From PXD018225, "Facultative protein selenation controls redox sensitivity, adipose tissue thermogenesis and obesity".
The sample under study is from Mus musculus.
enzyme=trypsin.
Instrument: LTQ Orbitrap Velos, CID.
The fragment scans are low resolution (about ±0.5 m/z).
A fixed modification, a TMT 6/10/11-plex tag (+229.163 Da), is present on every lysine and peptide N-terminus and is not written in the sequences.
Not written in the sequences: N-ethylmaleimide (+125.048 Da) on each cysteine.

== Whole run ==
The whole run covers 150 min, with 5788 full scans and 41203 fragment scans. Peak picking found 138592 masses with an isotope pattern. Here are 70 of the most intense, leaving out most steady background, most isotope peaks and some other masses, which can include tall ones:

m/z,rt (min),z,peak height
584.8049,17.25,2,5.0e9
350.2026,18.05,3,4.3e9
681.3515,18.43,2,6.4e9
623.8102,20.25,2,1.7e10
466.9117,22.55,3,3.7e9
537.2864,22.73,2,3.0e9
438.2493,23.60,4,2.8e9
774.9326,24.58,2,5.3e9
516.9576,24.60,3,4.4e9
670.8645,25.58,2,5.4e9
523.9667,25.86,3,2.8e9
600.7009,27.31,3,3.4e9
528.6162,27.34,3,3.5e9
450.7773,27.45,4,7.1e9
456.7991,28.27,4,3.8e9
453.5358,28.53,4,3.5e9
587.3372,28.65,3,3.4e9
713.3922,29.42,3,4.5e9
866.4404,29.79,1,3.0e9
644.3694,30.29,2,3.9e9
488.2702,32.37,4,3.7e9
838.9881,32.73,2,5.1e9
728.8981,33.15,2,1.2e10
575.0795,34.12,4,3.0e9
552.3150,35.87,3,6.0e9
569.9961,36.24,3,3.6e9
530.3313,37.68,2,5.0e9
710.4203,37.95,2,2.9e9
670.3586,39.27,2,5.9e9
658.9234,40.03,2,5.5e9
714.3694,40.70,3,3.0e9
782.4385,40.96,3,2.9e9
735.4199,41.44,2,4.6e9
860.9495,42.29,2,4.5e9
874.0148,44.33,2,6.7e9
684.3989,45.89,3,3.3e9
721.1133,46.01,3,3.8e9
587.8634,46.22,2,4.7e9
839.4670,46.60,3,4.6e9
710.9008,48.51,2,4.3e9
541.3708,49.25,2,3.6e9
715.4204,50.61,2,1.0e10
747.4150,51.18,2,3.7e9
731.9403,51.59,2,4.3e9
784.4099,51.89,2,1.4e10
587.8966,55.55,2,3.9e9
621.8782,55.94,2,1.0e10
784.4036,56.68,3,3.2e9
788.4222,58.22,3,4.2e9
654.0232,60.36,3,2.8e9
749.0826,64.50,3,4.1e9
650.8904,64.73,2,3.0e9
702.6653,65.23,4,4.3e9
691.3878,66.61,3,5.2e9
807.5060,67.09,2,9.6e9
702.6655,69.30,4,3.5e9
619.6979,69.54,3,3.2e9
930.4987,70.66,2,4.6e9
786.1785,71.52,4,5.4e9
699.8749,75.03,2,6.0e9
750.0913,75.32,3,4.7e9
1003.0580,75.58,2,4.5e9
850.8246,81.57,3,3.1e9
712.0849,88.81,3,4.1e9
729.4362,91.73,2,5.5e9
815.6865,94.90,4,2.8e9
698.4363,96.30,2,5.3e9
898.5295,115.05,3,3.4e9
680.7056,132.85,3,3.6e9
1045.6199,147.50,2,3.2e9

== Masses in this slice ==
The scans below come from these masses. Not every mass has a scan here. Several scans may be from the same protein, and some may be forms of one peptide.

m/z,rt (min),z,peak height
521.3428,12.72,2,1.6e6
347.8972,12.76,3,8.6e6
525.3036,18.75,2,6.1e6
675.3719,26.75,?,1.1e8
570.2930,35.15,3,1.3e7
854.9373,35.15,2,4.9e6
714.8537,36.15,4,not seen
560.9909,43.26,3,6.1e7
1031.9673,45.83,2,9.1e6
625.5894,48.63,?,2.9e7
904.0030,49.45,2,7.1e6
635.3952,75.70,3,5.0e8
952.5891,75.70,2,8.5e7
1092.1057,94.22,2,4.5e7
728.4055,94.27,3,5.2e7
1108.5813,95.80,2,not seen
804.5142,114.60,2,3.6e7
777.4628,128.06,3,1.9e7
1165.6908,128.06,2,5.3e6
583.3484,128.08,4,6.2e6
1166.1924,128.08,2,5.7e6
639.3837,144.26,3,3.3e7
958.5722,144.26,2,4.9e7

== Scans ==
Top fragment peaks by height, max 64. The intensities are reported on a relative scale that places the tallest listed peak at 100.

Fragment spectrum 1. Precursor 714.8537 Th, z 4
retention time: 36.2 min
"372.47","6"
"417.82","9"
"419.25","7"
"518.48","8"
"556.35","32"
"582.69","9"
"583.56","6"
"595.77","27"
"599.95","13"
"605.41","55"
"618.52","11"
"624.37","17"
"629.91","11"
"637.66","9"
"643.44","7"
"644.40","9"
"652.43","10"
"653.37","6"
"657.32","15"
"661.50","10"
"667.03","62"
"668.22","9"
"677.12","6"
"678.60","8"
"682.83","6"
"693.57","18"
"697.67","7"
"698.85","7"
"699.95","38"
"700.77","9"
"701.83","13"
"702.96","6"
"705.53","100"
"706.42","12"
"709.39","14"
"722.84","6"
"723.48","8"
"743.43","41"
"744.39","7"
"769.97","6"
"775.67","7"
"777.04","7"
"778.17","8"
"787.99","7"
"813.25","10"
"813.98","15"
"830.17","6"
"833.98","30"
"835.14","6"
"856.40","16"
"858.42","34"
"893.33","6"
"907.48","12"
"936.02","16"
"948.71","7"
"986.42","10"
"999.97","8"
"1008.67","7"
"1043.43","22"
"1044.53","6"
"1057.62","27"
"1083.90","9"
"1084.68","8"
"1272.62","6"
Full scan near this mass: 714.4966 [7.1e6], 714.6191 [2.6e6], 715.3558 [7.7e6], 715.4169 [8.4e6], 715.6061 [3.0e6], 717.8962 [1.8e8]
Candidate: GNLRPFIHSADDNFGQDPNIEDR, 0.99
Source protein: Signal-transducing adaptor protein 1 (Stap1, Q9JM90)
Explained peaks: y3 419.25, b13+++ 556.35, b8++ 582.69, y10++ 595.77, b14+++ 605.41, b15+++ 624.37, b4-H2O 652.43, b16+++ 667.03, b17+++ 705.53, y6 743.43, y6 iso1 744.39, b12++ 777.04, b13++ 833.98, y7 858.42, b14++ 907.48, b15++ 936.02, y8 986.42, b16++ 999.97, y9 1043.43, y9 iso1 1044.53, b17++ 1057.62

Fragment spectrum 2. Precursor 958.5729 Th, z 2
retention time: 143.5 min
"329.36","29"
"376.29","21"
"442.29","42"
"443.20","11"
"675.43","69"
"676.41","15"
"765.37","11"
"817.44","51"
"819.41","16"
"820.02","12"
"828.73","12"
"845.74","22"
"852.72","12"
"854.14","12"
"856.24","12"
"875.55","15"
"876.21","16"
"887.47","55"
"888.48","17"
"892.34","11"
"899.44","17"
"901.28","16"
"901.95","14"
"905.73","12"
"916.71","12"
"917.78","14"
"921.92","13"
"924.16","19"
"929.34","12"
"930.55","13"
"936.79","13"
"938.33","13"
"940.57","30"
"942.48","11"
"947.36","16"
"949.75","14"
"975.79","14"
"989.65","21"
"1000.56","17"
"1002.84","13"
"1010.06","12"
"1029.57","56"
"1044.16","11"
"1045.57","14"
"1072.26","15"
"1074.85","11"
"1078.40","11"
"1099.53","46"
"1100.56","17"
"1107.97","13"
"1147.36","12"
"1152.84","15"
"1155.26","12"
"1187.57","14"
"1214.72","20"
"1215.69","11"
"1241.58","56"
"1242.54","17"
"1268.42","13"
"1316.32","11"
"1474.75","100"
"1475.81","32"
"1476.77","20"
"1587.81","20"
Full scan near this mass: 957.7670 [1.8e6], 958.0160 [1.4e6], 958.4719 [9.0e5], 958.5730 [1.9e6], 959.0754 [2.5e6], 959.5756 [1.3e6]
Candidate: VIPYDVLPDWLK, 0.99
Source protein: Adiponectin receptor protein 1 (Adipor1, Q91VH1)
Explained peaks: y1 376.29, b2 442.29, b2 iso1 443.20, y3 675.43, y3 iso1 676.41, b5 817.44, y5 887.47, y5 iso1 888.48, prec-H2O++ 949.75, y6 1000.56, b7 1029.57, y7 1099.53, y7 iso1 1100.56, y8 1214.72, y8 iso1 1215.69, b9 1241.58, b9 iso1 1242.54, y10 1474.75, y10 iso1 1475.81, y11 1587.81

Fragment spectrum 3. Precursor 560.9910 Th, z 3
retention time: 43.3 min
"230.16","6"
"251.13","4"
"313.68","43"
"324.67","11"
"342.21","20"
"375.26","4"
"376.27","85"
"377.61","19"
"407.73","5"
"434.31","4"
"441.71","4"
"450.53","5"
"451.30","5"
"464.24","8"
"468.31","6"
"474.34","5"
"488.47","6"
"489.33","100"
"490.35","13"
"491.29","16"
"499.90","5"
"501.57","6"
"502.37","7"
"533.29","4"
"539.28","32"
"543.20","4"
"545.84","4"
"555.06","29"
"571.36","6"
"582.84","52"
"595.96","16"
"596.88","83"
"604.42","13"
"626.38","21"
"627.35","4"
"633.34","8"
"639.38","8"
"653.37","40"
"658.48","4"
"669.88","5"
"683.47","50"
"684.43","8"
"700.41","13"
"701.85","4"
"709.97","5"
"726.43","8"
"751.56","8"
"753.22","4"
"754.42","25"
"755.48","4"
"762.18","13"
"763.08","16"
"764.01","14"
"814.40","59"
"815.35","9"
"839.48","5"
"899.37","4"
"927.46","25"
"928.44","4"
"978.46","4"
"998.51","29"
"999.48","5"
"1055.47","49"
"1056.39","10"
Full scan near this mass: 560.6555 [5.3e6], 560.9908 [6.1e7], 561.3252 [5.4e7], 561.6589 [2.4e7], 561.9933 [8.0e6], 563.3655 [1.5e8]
Candidate: LCENIAGHLK, 0.99
Source protein: Catalase (Cat, P24270)
Explained peaks: y3++ 313.68, y4++ 342.21, y1 376.27, y5++ 377.61, y6++ 434.31, b5++ 464.24, y2 489.33, y2 iso1 490.35, y7++ 491.29, b6++ 499.90, prec-H2O+++ 555.06, b2 571.36, b8++ 596.88, y3 626.38, y3 iso1 627.35, b9++ 653.37, y9++ 669.88, y4 683.47, y4 iso1 684.43, b3 700.41, y5 754.42, y5 iso1 755.48, b4 814.40, b4 iso1 815.35, b5 927.46, b5 iso1 928.44, b6 998.51, b6 iso1 999.48, b7 1055.47, b7 iso1 1056.39

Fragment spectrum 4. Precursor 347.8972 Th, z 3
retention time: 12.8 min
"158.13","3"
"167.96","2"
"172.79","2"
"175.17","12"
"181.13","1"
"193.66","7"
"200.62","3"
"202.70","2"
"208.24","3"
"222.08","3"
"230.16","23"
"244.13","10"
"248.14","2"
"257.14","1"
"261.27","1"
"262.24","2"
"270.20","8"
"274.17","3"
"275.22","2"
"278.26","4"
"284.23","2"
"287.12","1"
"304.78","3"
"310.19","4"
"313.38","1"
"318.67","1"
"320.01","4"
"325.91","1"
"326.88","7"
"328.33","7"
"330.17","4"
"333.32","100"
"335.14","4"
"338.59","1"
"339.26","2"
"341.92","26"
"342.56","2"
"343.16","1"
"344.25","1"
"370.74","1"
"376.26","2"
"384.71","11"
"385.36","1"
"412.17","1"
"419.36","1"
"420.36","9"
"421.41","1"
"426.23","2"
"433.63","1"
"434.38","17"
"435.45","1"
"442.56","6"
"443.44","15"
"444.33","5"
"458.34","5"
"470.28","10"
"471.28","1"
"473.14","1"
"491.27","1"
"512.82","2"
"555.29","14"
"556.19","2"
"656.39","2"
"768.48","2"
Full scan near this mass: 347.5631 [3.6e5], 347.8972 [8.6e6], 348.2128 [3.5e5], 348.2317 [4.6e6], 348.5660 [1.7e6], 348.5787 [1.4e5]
Candidate: RTPIAVR, 0.99
Source protein: Catalase (Cat, P24270)
Explained peaks: y1-NH3 158.13, y1 175.17, b1++ 193.66, b2++ 244.13, y2 274.17, y5++ 278.26, prec-H2O+++ 341.92, b5++ 384.71, b6++ 434.38, y4 458.34, b2-NH3 470.28, b2-NH3 iso1 471.28, y5 555.29, y5 iso1 556.19

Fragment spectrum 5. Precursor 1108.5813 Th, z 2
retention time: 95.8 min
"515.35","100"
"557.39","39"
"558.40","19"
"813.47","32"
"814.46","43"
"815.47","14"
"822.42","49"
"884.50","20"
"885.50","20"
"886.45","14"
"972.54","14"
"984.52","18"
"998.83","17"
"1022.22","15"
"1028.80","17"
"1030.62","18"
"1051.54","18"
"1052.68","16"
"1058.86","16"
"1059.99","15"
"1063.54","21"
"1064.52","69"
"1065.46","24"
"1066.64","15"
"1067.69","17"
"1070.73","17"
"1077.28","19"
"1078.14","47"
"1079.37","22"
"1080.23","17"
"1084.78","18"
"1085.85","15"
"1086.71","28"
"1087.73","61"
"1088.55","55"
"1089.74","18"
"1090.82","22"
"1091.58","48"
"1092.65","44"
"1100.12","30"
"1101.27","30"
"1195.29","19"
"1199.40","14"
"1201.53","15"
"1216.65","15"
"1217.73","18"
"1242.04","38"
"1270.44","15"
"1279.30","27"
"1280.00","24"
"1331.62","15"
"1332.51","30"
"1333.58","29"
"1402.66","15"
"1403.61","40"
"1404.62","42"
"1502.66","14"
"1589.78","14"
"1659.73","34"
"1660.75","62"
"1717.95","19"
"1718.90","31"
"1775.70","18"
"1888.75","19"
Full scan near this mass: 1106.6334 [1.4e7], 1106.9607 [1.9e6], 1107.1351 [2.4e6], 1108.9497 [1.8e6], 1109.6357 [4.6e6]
Candidate: VLDASGCSMLAPLQTGAAR selected as M+1, 0.40; or VLDASGCSMLAPLQ[+0.9840]TGAAR, 0.15
Source protein: ERI1 exoribonuclease 3 (Eri3, Q8C460), if the peptide is right
Explained peaks, assuming the first: b3 557.39, y8 813.47, y9 884.50, a7 972.54, b8 1087.73, b10 1331.62, b11 1402.66

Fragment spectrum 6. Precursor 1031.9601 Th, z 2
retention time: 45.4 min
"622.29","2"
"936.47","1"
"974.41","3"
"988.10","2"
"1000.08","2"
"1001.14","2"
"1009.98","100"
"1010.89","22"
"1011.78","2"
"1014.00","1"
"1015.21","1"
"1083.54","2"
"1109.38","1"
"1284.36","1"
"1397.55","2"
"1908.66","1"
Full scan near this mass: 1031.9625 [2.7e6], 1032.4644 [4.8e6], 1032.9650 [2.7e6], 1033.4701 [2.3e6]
Candidate: FSSCGGGGGSFGAGGGFGSR, 0.60
Source protein: Keratin, type II cytoskeletal 1 (KRT1, P04264, Homo sapiens) (or a close relative), a common contaminant, if the peptide is right
Explained peaks: no ion series assigned

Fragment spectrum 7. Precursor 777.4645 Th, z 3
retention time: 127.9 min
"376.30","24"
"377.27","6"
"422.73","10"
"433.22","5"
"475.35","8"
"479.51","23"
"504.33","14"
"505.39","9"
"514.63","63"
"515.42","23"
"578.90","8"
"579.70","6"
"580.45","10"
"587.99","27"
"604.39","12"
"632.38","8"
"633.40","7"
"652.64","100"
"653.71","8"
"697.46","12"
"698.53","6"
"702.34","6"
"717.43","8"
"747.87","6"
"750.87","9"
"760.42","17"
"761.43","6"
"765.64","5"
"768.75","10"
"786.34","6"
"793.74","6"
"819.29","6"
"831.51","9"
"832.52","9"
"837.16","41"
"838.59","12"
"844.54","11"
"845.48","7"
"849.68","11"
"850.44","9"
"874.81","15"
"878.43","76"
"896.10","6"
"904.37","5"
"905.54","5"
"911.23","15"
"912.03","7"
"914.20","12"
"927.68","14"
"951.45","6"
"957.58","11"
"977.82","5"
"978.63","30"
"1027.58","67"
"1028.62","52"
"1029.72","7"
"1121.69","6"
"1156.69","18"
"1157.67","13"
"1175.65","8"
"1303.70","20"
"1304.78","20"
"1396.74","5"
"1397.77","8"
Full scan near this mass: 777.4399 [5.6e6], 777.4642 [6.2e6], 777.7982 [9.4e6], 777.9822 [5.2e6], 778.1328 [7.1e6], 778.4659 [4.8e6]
Candidate: TPLGVFLAQFPVAQQQK, 0.99
Source protein: E3 ubiquitin-protein ligase RNF213 (Rnf213, E9Q555)
Explained peaks: y1 376.30, y1 iso1 377.27, b6++ 422.73, b7++ 479.51, y2 504.33, b8++ or y7++ 514.63, b9++ 578.90, b4-H2O 580.45, y8++ 587.99, y3 632.38, b10++ 652.64, b5 697.46, b5 iso1 698.53, b12++ 750.87, y4 760.42, y4 iso1 761.43, y5 831.51, b6 844.54, b6 iso1 845.48, b15++ 914.20, b7 957.58, y7 1027.58, b9 1156.69, b9 iso1 1157.67, b10 1303.70, b10 iso1 1304.78

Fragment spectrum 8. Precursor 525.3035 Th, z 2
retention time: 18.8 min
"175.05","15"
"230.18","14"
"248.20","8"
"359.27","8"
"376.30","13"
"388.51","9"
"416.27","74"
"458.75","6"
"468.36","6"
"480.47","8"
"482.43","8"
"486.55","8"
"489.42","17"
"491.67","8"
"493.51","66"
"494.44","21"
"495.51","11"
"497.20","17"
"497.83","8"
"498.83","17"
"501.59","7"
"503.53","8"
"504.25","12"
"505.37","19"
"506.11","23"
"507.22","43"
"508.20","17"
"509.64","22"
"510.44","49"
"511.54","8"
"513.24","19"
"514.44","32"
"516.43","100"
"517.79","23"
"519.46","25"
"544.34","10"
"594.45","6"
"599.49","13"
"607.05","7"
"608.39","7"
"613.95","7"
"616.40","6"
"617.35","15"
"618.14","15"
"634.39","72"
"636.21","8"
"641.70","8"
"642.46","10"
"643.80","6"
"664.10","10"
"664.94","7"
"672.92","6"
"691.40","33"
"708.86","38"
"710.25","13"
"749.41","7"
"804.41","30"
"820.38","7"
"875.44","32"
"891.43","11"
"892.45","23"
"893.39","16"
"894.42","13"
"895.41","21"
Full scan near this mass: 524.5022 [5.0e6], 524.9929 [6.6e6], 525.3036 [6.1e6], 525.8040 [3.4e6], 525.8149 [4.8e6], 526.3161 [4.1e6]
Candidate: ADQFIAR, 0.99
Source protein: E3 ubiquitin-protein ligase RNF213 (Rnf213, E9Q555)
Explained peaks: y1 175.05, y3 359.27, b2 416.27, prec-H2O++ 516.43, b3 544.34, y5-H2O 616.40, y5-NH3 617.35, y5 634.39, b4 691.40, y6 749.41, b5 804.41, b6 875.44

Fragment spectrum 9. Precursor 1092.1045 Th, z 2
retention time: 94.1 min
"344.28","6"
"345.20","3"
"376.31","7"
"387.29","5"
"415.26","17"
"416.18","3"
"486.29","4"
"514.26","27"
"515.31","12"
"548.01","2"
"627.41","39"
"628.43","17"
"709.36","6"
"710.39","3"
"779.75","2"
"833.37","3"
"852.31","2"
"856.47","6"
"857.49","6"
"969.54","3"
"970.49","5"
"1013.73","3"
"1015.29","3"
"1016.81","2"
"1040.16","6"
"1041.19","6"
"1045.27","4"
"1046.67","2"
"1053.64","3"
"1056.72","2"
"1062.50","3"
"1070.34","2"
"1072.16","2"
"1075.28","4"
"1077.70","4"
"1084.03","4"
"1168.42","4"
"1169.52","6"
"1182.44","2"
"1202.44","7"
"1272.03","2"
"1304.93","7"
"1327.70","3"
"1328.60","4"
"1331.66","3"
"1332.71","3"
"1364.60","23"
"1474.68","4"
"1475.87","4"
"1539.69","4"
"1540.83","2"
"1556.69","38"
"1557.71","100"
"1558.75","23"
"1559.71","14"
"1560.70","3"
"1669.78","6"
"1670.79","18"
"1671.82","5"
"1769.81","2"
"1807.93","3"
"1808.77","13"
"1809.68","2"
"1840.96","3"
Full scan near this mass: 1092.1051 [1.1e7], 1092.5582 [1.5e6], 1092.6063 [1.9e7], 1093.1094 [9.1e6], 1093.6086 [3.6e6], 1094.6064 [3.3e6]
Candidate: NAVIPQYQALFSMDK, 0.99
Source protein: ATP-dependent clpX-like chaperone, mitochondrial (Clpx, Q9JHS4)
Explained peaks: b1 344.28, y1 376.31, a2 387.29, b2 415.26, b2 iso1 416.18, a3 486.29, b3 514.26, b3 iso1 515.31, b4 627.41, b4 iso1 628.43, y4 709.36, y4 iso1 710.39, y5 856.47, y6 969.54, b10 1327.70, y9 1331.66, y9 iso1 1332.71, b11 1474.68, b11 iso1 1475.87, y11-NH3 1539.69, y11-NH3 iso1 1540.83, y11 1556.69, y12 1669.78, b14 1807.93

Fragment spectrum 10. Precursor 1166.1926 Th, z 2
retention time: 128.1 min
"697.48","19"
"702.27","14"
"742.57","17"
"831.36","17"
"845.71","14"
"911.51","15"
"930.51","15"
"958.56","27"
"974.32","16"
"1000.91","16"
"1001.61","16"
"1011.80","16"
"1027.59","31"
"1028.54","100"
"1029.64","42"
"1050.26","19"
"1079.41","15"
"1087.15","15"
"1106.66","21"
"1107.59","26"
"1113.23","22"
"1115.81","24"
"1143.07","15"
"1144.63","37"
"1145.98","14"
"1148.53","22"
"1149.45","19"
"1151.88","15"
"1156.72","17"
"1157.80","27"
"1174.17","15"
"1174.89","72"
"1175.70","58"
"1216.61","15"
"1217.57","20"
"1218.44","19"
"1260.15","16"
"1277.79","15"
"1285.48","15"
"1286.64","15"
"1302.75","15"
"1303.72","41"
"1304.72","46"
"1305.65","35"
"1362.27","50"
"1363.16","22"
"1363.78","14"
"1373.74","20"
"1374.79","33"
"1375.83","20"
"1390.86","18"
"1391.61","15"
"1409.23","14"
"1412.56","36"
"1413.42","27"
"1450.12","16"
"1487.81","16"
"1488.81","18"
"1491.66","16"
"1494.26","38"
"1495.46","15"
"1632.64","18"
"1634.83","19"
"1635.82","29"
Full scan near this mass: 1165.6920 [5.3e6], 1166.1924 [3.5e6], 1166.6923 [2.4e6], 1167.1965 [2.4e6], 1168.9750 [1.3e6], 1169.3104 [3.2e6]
Candidate: TPLGVFLAQFPVAQQQK selected as M+1, 0.98
Source protein: E3 ubiquitin-protein ligase RNF213 (Rnf213, E9Q555)
Explained peaks: b5 697.48, y5 831.36, y6 930.51, y7 1027.59, b8 1028.54, b8 iso1 1029.64, y8 1174.89, y8 iso1 1175.70, y9 1302.75, b10 1303.72, y10 1373.74

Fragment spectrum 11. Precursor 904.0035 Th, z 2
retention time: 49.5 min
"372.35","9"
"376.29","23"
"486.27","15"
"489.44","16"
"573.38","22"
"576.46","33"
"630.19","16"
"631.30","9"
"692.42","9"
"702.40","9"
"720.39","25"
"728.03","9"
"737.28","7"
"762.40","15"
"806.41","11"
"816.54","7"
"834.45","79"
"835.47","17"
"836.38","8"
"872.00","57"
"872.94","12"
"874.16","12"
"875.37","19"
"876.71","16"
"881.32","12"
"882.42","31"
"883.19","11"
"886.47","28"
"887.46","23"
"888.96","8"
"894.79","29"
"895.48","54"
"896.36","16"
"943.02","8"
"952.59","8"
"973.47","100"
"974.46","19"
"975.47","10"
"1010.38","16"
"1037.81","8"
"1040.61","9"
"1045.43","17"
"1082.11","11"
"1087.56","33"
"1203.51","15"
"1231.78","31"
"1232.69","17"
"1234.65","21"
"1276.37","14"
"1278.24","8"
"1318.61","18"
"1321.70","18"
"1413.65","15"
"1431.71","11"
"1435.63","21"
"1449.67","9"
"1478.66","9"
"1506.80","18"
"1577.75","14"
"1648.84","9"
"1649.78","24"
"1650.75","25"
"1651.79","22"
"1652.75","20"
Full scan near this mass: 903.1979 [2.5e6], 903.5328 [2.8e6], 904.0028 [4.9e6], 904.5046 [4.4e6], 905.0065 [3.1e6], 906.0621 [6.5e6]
Candidate: AANSFNPNWSLK, 0.99
Source protein: E3 ubiquitin-protein ligase RNF213 (Rnf213, E9Q555)
Explained peaks: b2 372.35, y1 376.29, b3 486.27, y2 489.44, b4 573.38, y3 576.46, a5 692.42, b5-H2O 702.40, b5 720.39, y4 762.40, a6 806.41, b6-H2O 816.54, b6 834.45, b6 iso1 835.47, prec-H2O++ 895.48, y6 973.47, y6 iso1 974.46, b8 1045.43, y7 1087.56, b9 1231.78, b9 iso1 1232.69, y8 1234.65, b10 1318.61, y9 1321.70, b11-H2O 1413.65, b11 1431.71, y10 1435.63, y11 1506.80

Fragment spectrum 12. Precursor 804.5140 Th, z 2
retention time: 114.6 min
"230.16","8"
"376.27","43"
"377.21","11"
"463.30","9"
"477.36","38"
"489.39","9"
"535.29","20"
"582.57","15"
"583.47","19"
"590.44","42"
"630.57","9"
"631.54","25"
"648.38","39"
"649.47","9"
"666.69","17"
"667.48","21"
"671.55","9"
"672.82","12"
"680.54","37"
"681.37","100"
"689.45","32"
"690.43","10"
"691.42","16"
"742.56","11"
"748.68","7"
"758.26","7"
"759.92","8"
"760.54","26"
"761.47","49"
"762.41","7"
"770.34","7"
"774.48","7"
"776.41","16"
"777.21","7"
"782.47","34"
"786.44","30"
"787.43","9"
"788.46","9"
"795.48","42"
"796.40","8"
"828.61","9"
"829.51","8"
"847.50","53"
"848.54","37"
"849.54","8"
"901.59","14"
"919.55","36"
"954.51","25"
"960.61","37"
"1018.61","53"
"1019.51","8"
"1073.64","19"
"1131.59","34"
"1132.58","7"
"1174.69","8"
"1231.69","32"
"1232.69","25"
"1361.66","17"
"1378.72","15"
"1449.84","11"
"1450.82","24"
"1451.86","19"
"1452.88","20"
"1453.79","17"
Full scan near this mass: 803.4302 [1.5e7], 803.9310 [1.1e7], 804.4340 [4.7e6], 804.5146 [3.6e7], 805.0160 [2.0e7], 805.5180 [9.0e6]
Candidate: FGTLLSAVITK, 0.99
Source protein: E3 ubiquitin-protein ligase RNF213 (Rnf213, E9Q555)
Explained peaks: y1 376.27, b1 377.21, y2 477.36, b3 535.29, y3 590.44, b4 648.38, b4 iso1 649.47, y4-H2O 671.55, y4 689.45, y4 iso1 690.43, y5-H2O 742.56, y5 760.54, b5 761.47, b5 iso1 762.41, prec-H2O++ 795.48, y6 847.50, b7-H2O 901.59, b7 919.55, y7 960.61, b8 1018.61, b8 iso1 1019.51, y8 1073.64, b9 1131.59, b9 iso1 1132.58, y9 1174.69, y10 1231.69

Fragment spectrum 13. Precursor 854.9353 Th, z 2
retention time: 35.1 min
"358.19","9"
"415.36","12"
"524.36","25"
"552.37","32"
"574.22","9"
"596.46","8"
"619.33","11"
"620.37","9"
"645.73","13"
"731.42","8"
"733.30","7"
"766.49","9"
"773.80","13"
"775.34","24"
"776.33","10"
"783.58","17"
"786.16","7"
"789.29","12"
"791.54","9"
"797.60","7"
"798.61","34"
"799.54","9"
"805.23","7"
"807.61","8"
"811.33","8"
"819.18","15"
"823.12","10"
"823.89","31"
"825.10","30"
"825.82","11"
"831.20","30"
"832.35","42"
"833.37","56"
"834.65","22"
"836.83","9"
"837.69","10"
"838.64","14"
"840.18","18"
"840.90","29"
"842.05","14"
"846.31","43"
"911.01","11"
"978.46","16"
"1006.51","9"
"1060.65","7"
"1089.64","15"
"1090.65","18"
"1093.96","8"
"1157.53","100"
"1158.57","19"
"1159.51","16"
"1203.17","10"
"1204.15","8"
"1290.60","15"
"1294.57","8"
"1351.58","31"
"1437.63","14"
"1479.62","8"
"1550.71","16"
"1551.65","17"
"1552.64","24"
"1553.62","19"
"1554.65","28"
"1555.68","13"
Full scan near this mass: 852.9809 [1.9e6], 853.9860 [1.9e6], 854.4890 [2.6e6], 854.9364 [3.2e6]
Candidate: QGHPCQWVFPR, 0.99
Source protein: E3 ubiquitin-protein ligase RNF213 (Rnf213, E9Q555)
Explained peaks: b1 358.19, b2 415.36, a3 524.36, b3 552.37, b7++ 596.46, y6 832.35, prec-H2O++ 846.31, y7 1060.65, y8 1157.53, y8 iso1 1158.57, b8 1290.60, y9 1294.57, y10 1351.58, b9 1437.63

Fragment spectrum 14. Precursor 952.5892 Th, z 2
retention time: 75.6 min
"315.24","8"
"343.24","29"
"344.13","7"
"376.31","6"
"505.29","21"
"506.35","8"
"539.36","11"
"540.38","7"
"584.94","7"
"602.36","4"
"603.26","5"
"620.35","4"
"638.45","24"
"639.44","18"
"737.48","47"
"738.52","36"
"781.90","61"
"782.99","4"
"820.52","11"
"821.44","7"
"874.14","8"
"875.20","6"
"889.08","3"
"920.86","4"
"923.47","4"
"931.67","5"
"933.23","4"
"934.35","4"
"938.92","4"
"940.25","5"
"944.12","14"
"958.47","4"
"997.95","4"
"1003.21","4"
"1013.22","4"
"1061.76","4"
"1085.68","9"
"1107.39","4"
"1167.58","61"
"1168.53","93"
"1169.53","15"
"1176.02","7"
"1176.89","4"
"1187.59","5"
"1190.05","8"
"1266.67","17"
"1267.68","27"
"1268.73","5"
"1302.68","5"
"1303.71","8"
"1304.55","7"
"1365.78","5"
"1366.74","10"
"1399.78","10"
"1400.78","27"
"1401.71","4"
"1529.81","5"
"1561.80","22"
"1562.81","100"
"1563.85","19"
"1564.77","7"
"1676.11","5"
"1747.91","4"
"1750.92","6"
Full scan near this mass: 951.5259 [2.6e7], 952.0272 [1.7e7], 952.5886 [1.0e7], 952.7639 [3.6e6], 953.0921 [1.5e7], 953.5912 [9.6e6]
Candidate: LPVVVPLHSLDEK, 0.99
Source protein: ATP-dependent clpX-like chaperone, mitochondrial (Clpx, Q9JHS4)
Explained peaks: a1 315.24, b1 343.24, y1 376.31, y2 505.29, y2 iso1 506.35, b3 539.36, y3-H2O 602.36, y3-NH3 603.26, b4 638.45, b5 737.48, y12++ 781.90, y5 820.52, y5 iso1 821.44, y8 1167.58, y9 1266.67, y10 1365.78, b11 1399.78, y12 1561.80

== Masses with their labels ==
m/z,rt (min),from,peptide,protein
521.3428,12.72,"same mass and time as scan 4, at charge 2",RTPIAVR,Cat
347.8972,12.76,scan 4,RTPIAVR,Cat
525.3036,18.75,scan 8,ADQFIAR,Rnf213
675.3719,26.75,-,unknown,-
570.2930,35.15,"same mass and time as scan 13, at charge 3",QGHPCQWVFPR,Rnf213
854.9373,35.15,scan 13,QGHPCQWVFPR,Rnf213
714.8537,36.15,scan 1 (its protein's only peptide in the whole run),GNLRPFIHSADDNFGQDPNIEDR,Stap1 (rests on one peptide)
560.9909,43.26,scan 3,LCENIAGHLK,Cat
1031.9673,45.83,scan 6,FSSCGGGGGSFGAGGGFGSR (uncertain),"KRT1 of Homo sapiens (or a close relative), a contaminant, if the peptide is right"
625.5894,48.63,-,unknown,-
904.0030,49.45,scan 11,AANSFNPNWSLK,Rnf213
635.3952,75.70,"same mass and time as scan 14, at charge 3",LPVVVPLHSLDEK,Clpx
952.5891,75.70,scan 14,LPVVVPLHSLDEK,Clpx
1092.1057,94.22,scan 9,NAVIPQYQALFSMDK,Clpx
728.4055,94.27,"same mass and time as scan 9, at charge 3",NAVIPQYQALFSMDK,Clpx
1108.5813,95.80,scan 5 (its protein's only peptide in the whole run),VLDASGCSMLAPLQTGAAR selected as M+1 (only a guess),"Eri3, if the peptide is right (rests on one peptide)"
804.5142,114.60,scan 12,FGTLLSAVITK,Rnf213
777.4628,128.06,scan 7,TPLGVFLAQFPVAQQQK,Rnf213
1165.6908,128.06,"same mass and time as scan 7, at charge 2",TPLGVFLAQFPVAQQQK,Rnf213
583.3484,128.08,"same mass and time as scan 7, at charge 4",TPLGVFLAQFPVAQQQK,Rnf213
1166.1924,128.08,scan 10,TPLGVFLAQFPVAQQQK selected as M+1,Rnf213
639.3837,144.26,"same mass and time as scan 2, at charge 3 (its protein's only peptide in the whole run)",VIPYDVLPDWLK,Adipor1 (rests on one peptide)
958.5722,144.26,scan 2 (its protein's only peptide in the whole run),VIPYDVLPDWLK,Adipor1 (rests on one peptide)

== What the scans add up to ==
- Scans 3 and 4: 2 peptides of Catalase (Cat, P24270). These scans cover residues 106-112 and 459-468 of its 527 residues.
- Scans 7, 8, 10, 11, 12 and 13: 5 peptides of E3 ubiquitin-protein ligase RNF213 (Rnf213, E9Q555). These scans cover residues 998-1008, 3162-3168, 3692-3708, 4247-4257 and 5089-5100 of its 5148 residues.
- Scans 9 and 14: 2 peptides of ATP-dependent clpX-like chaperone, mitochondrial (Clpx, Q9JHS4). These scans cover residues 501-513 and 524-538 of its 634 residues.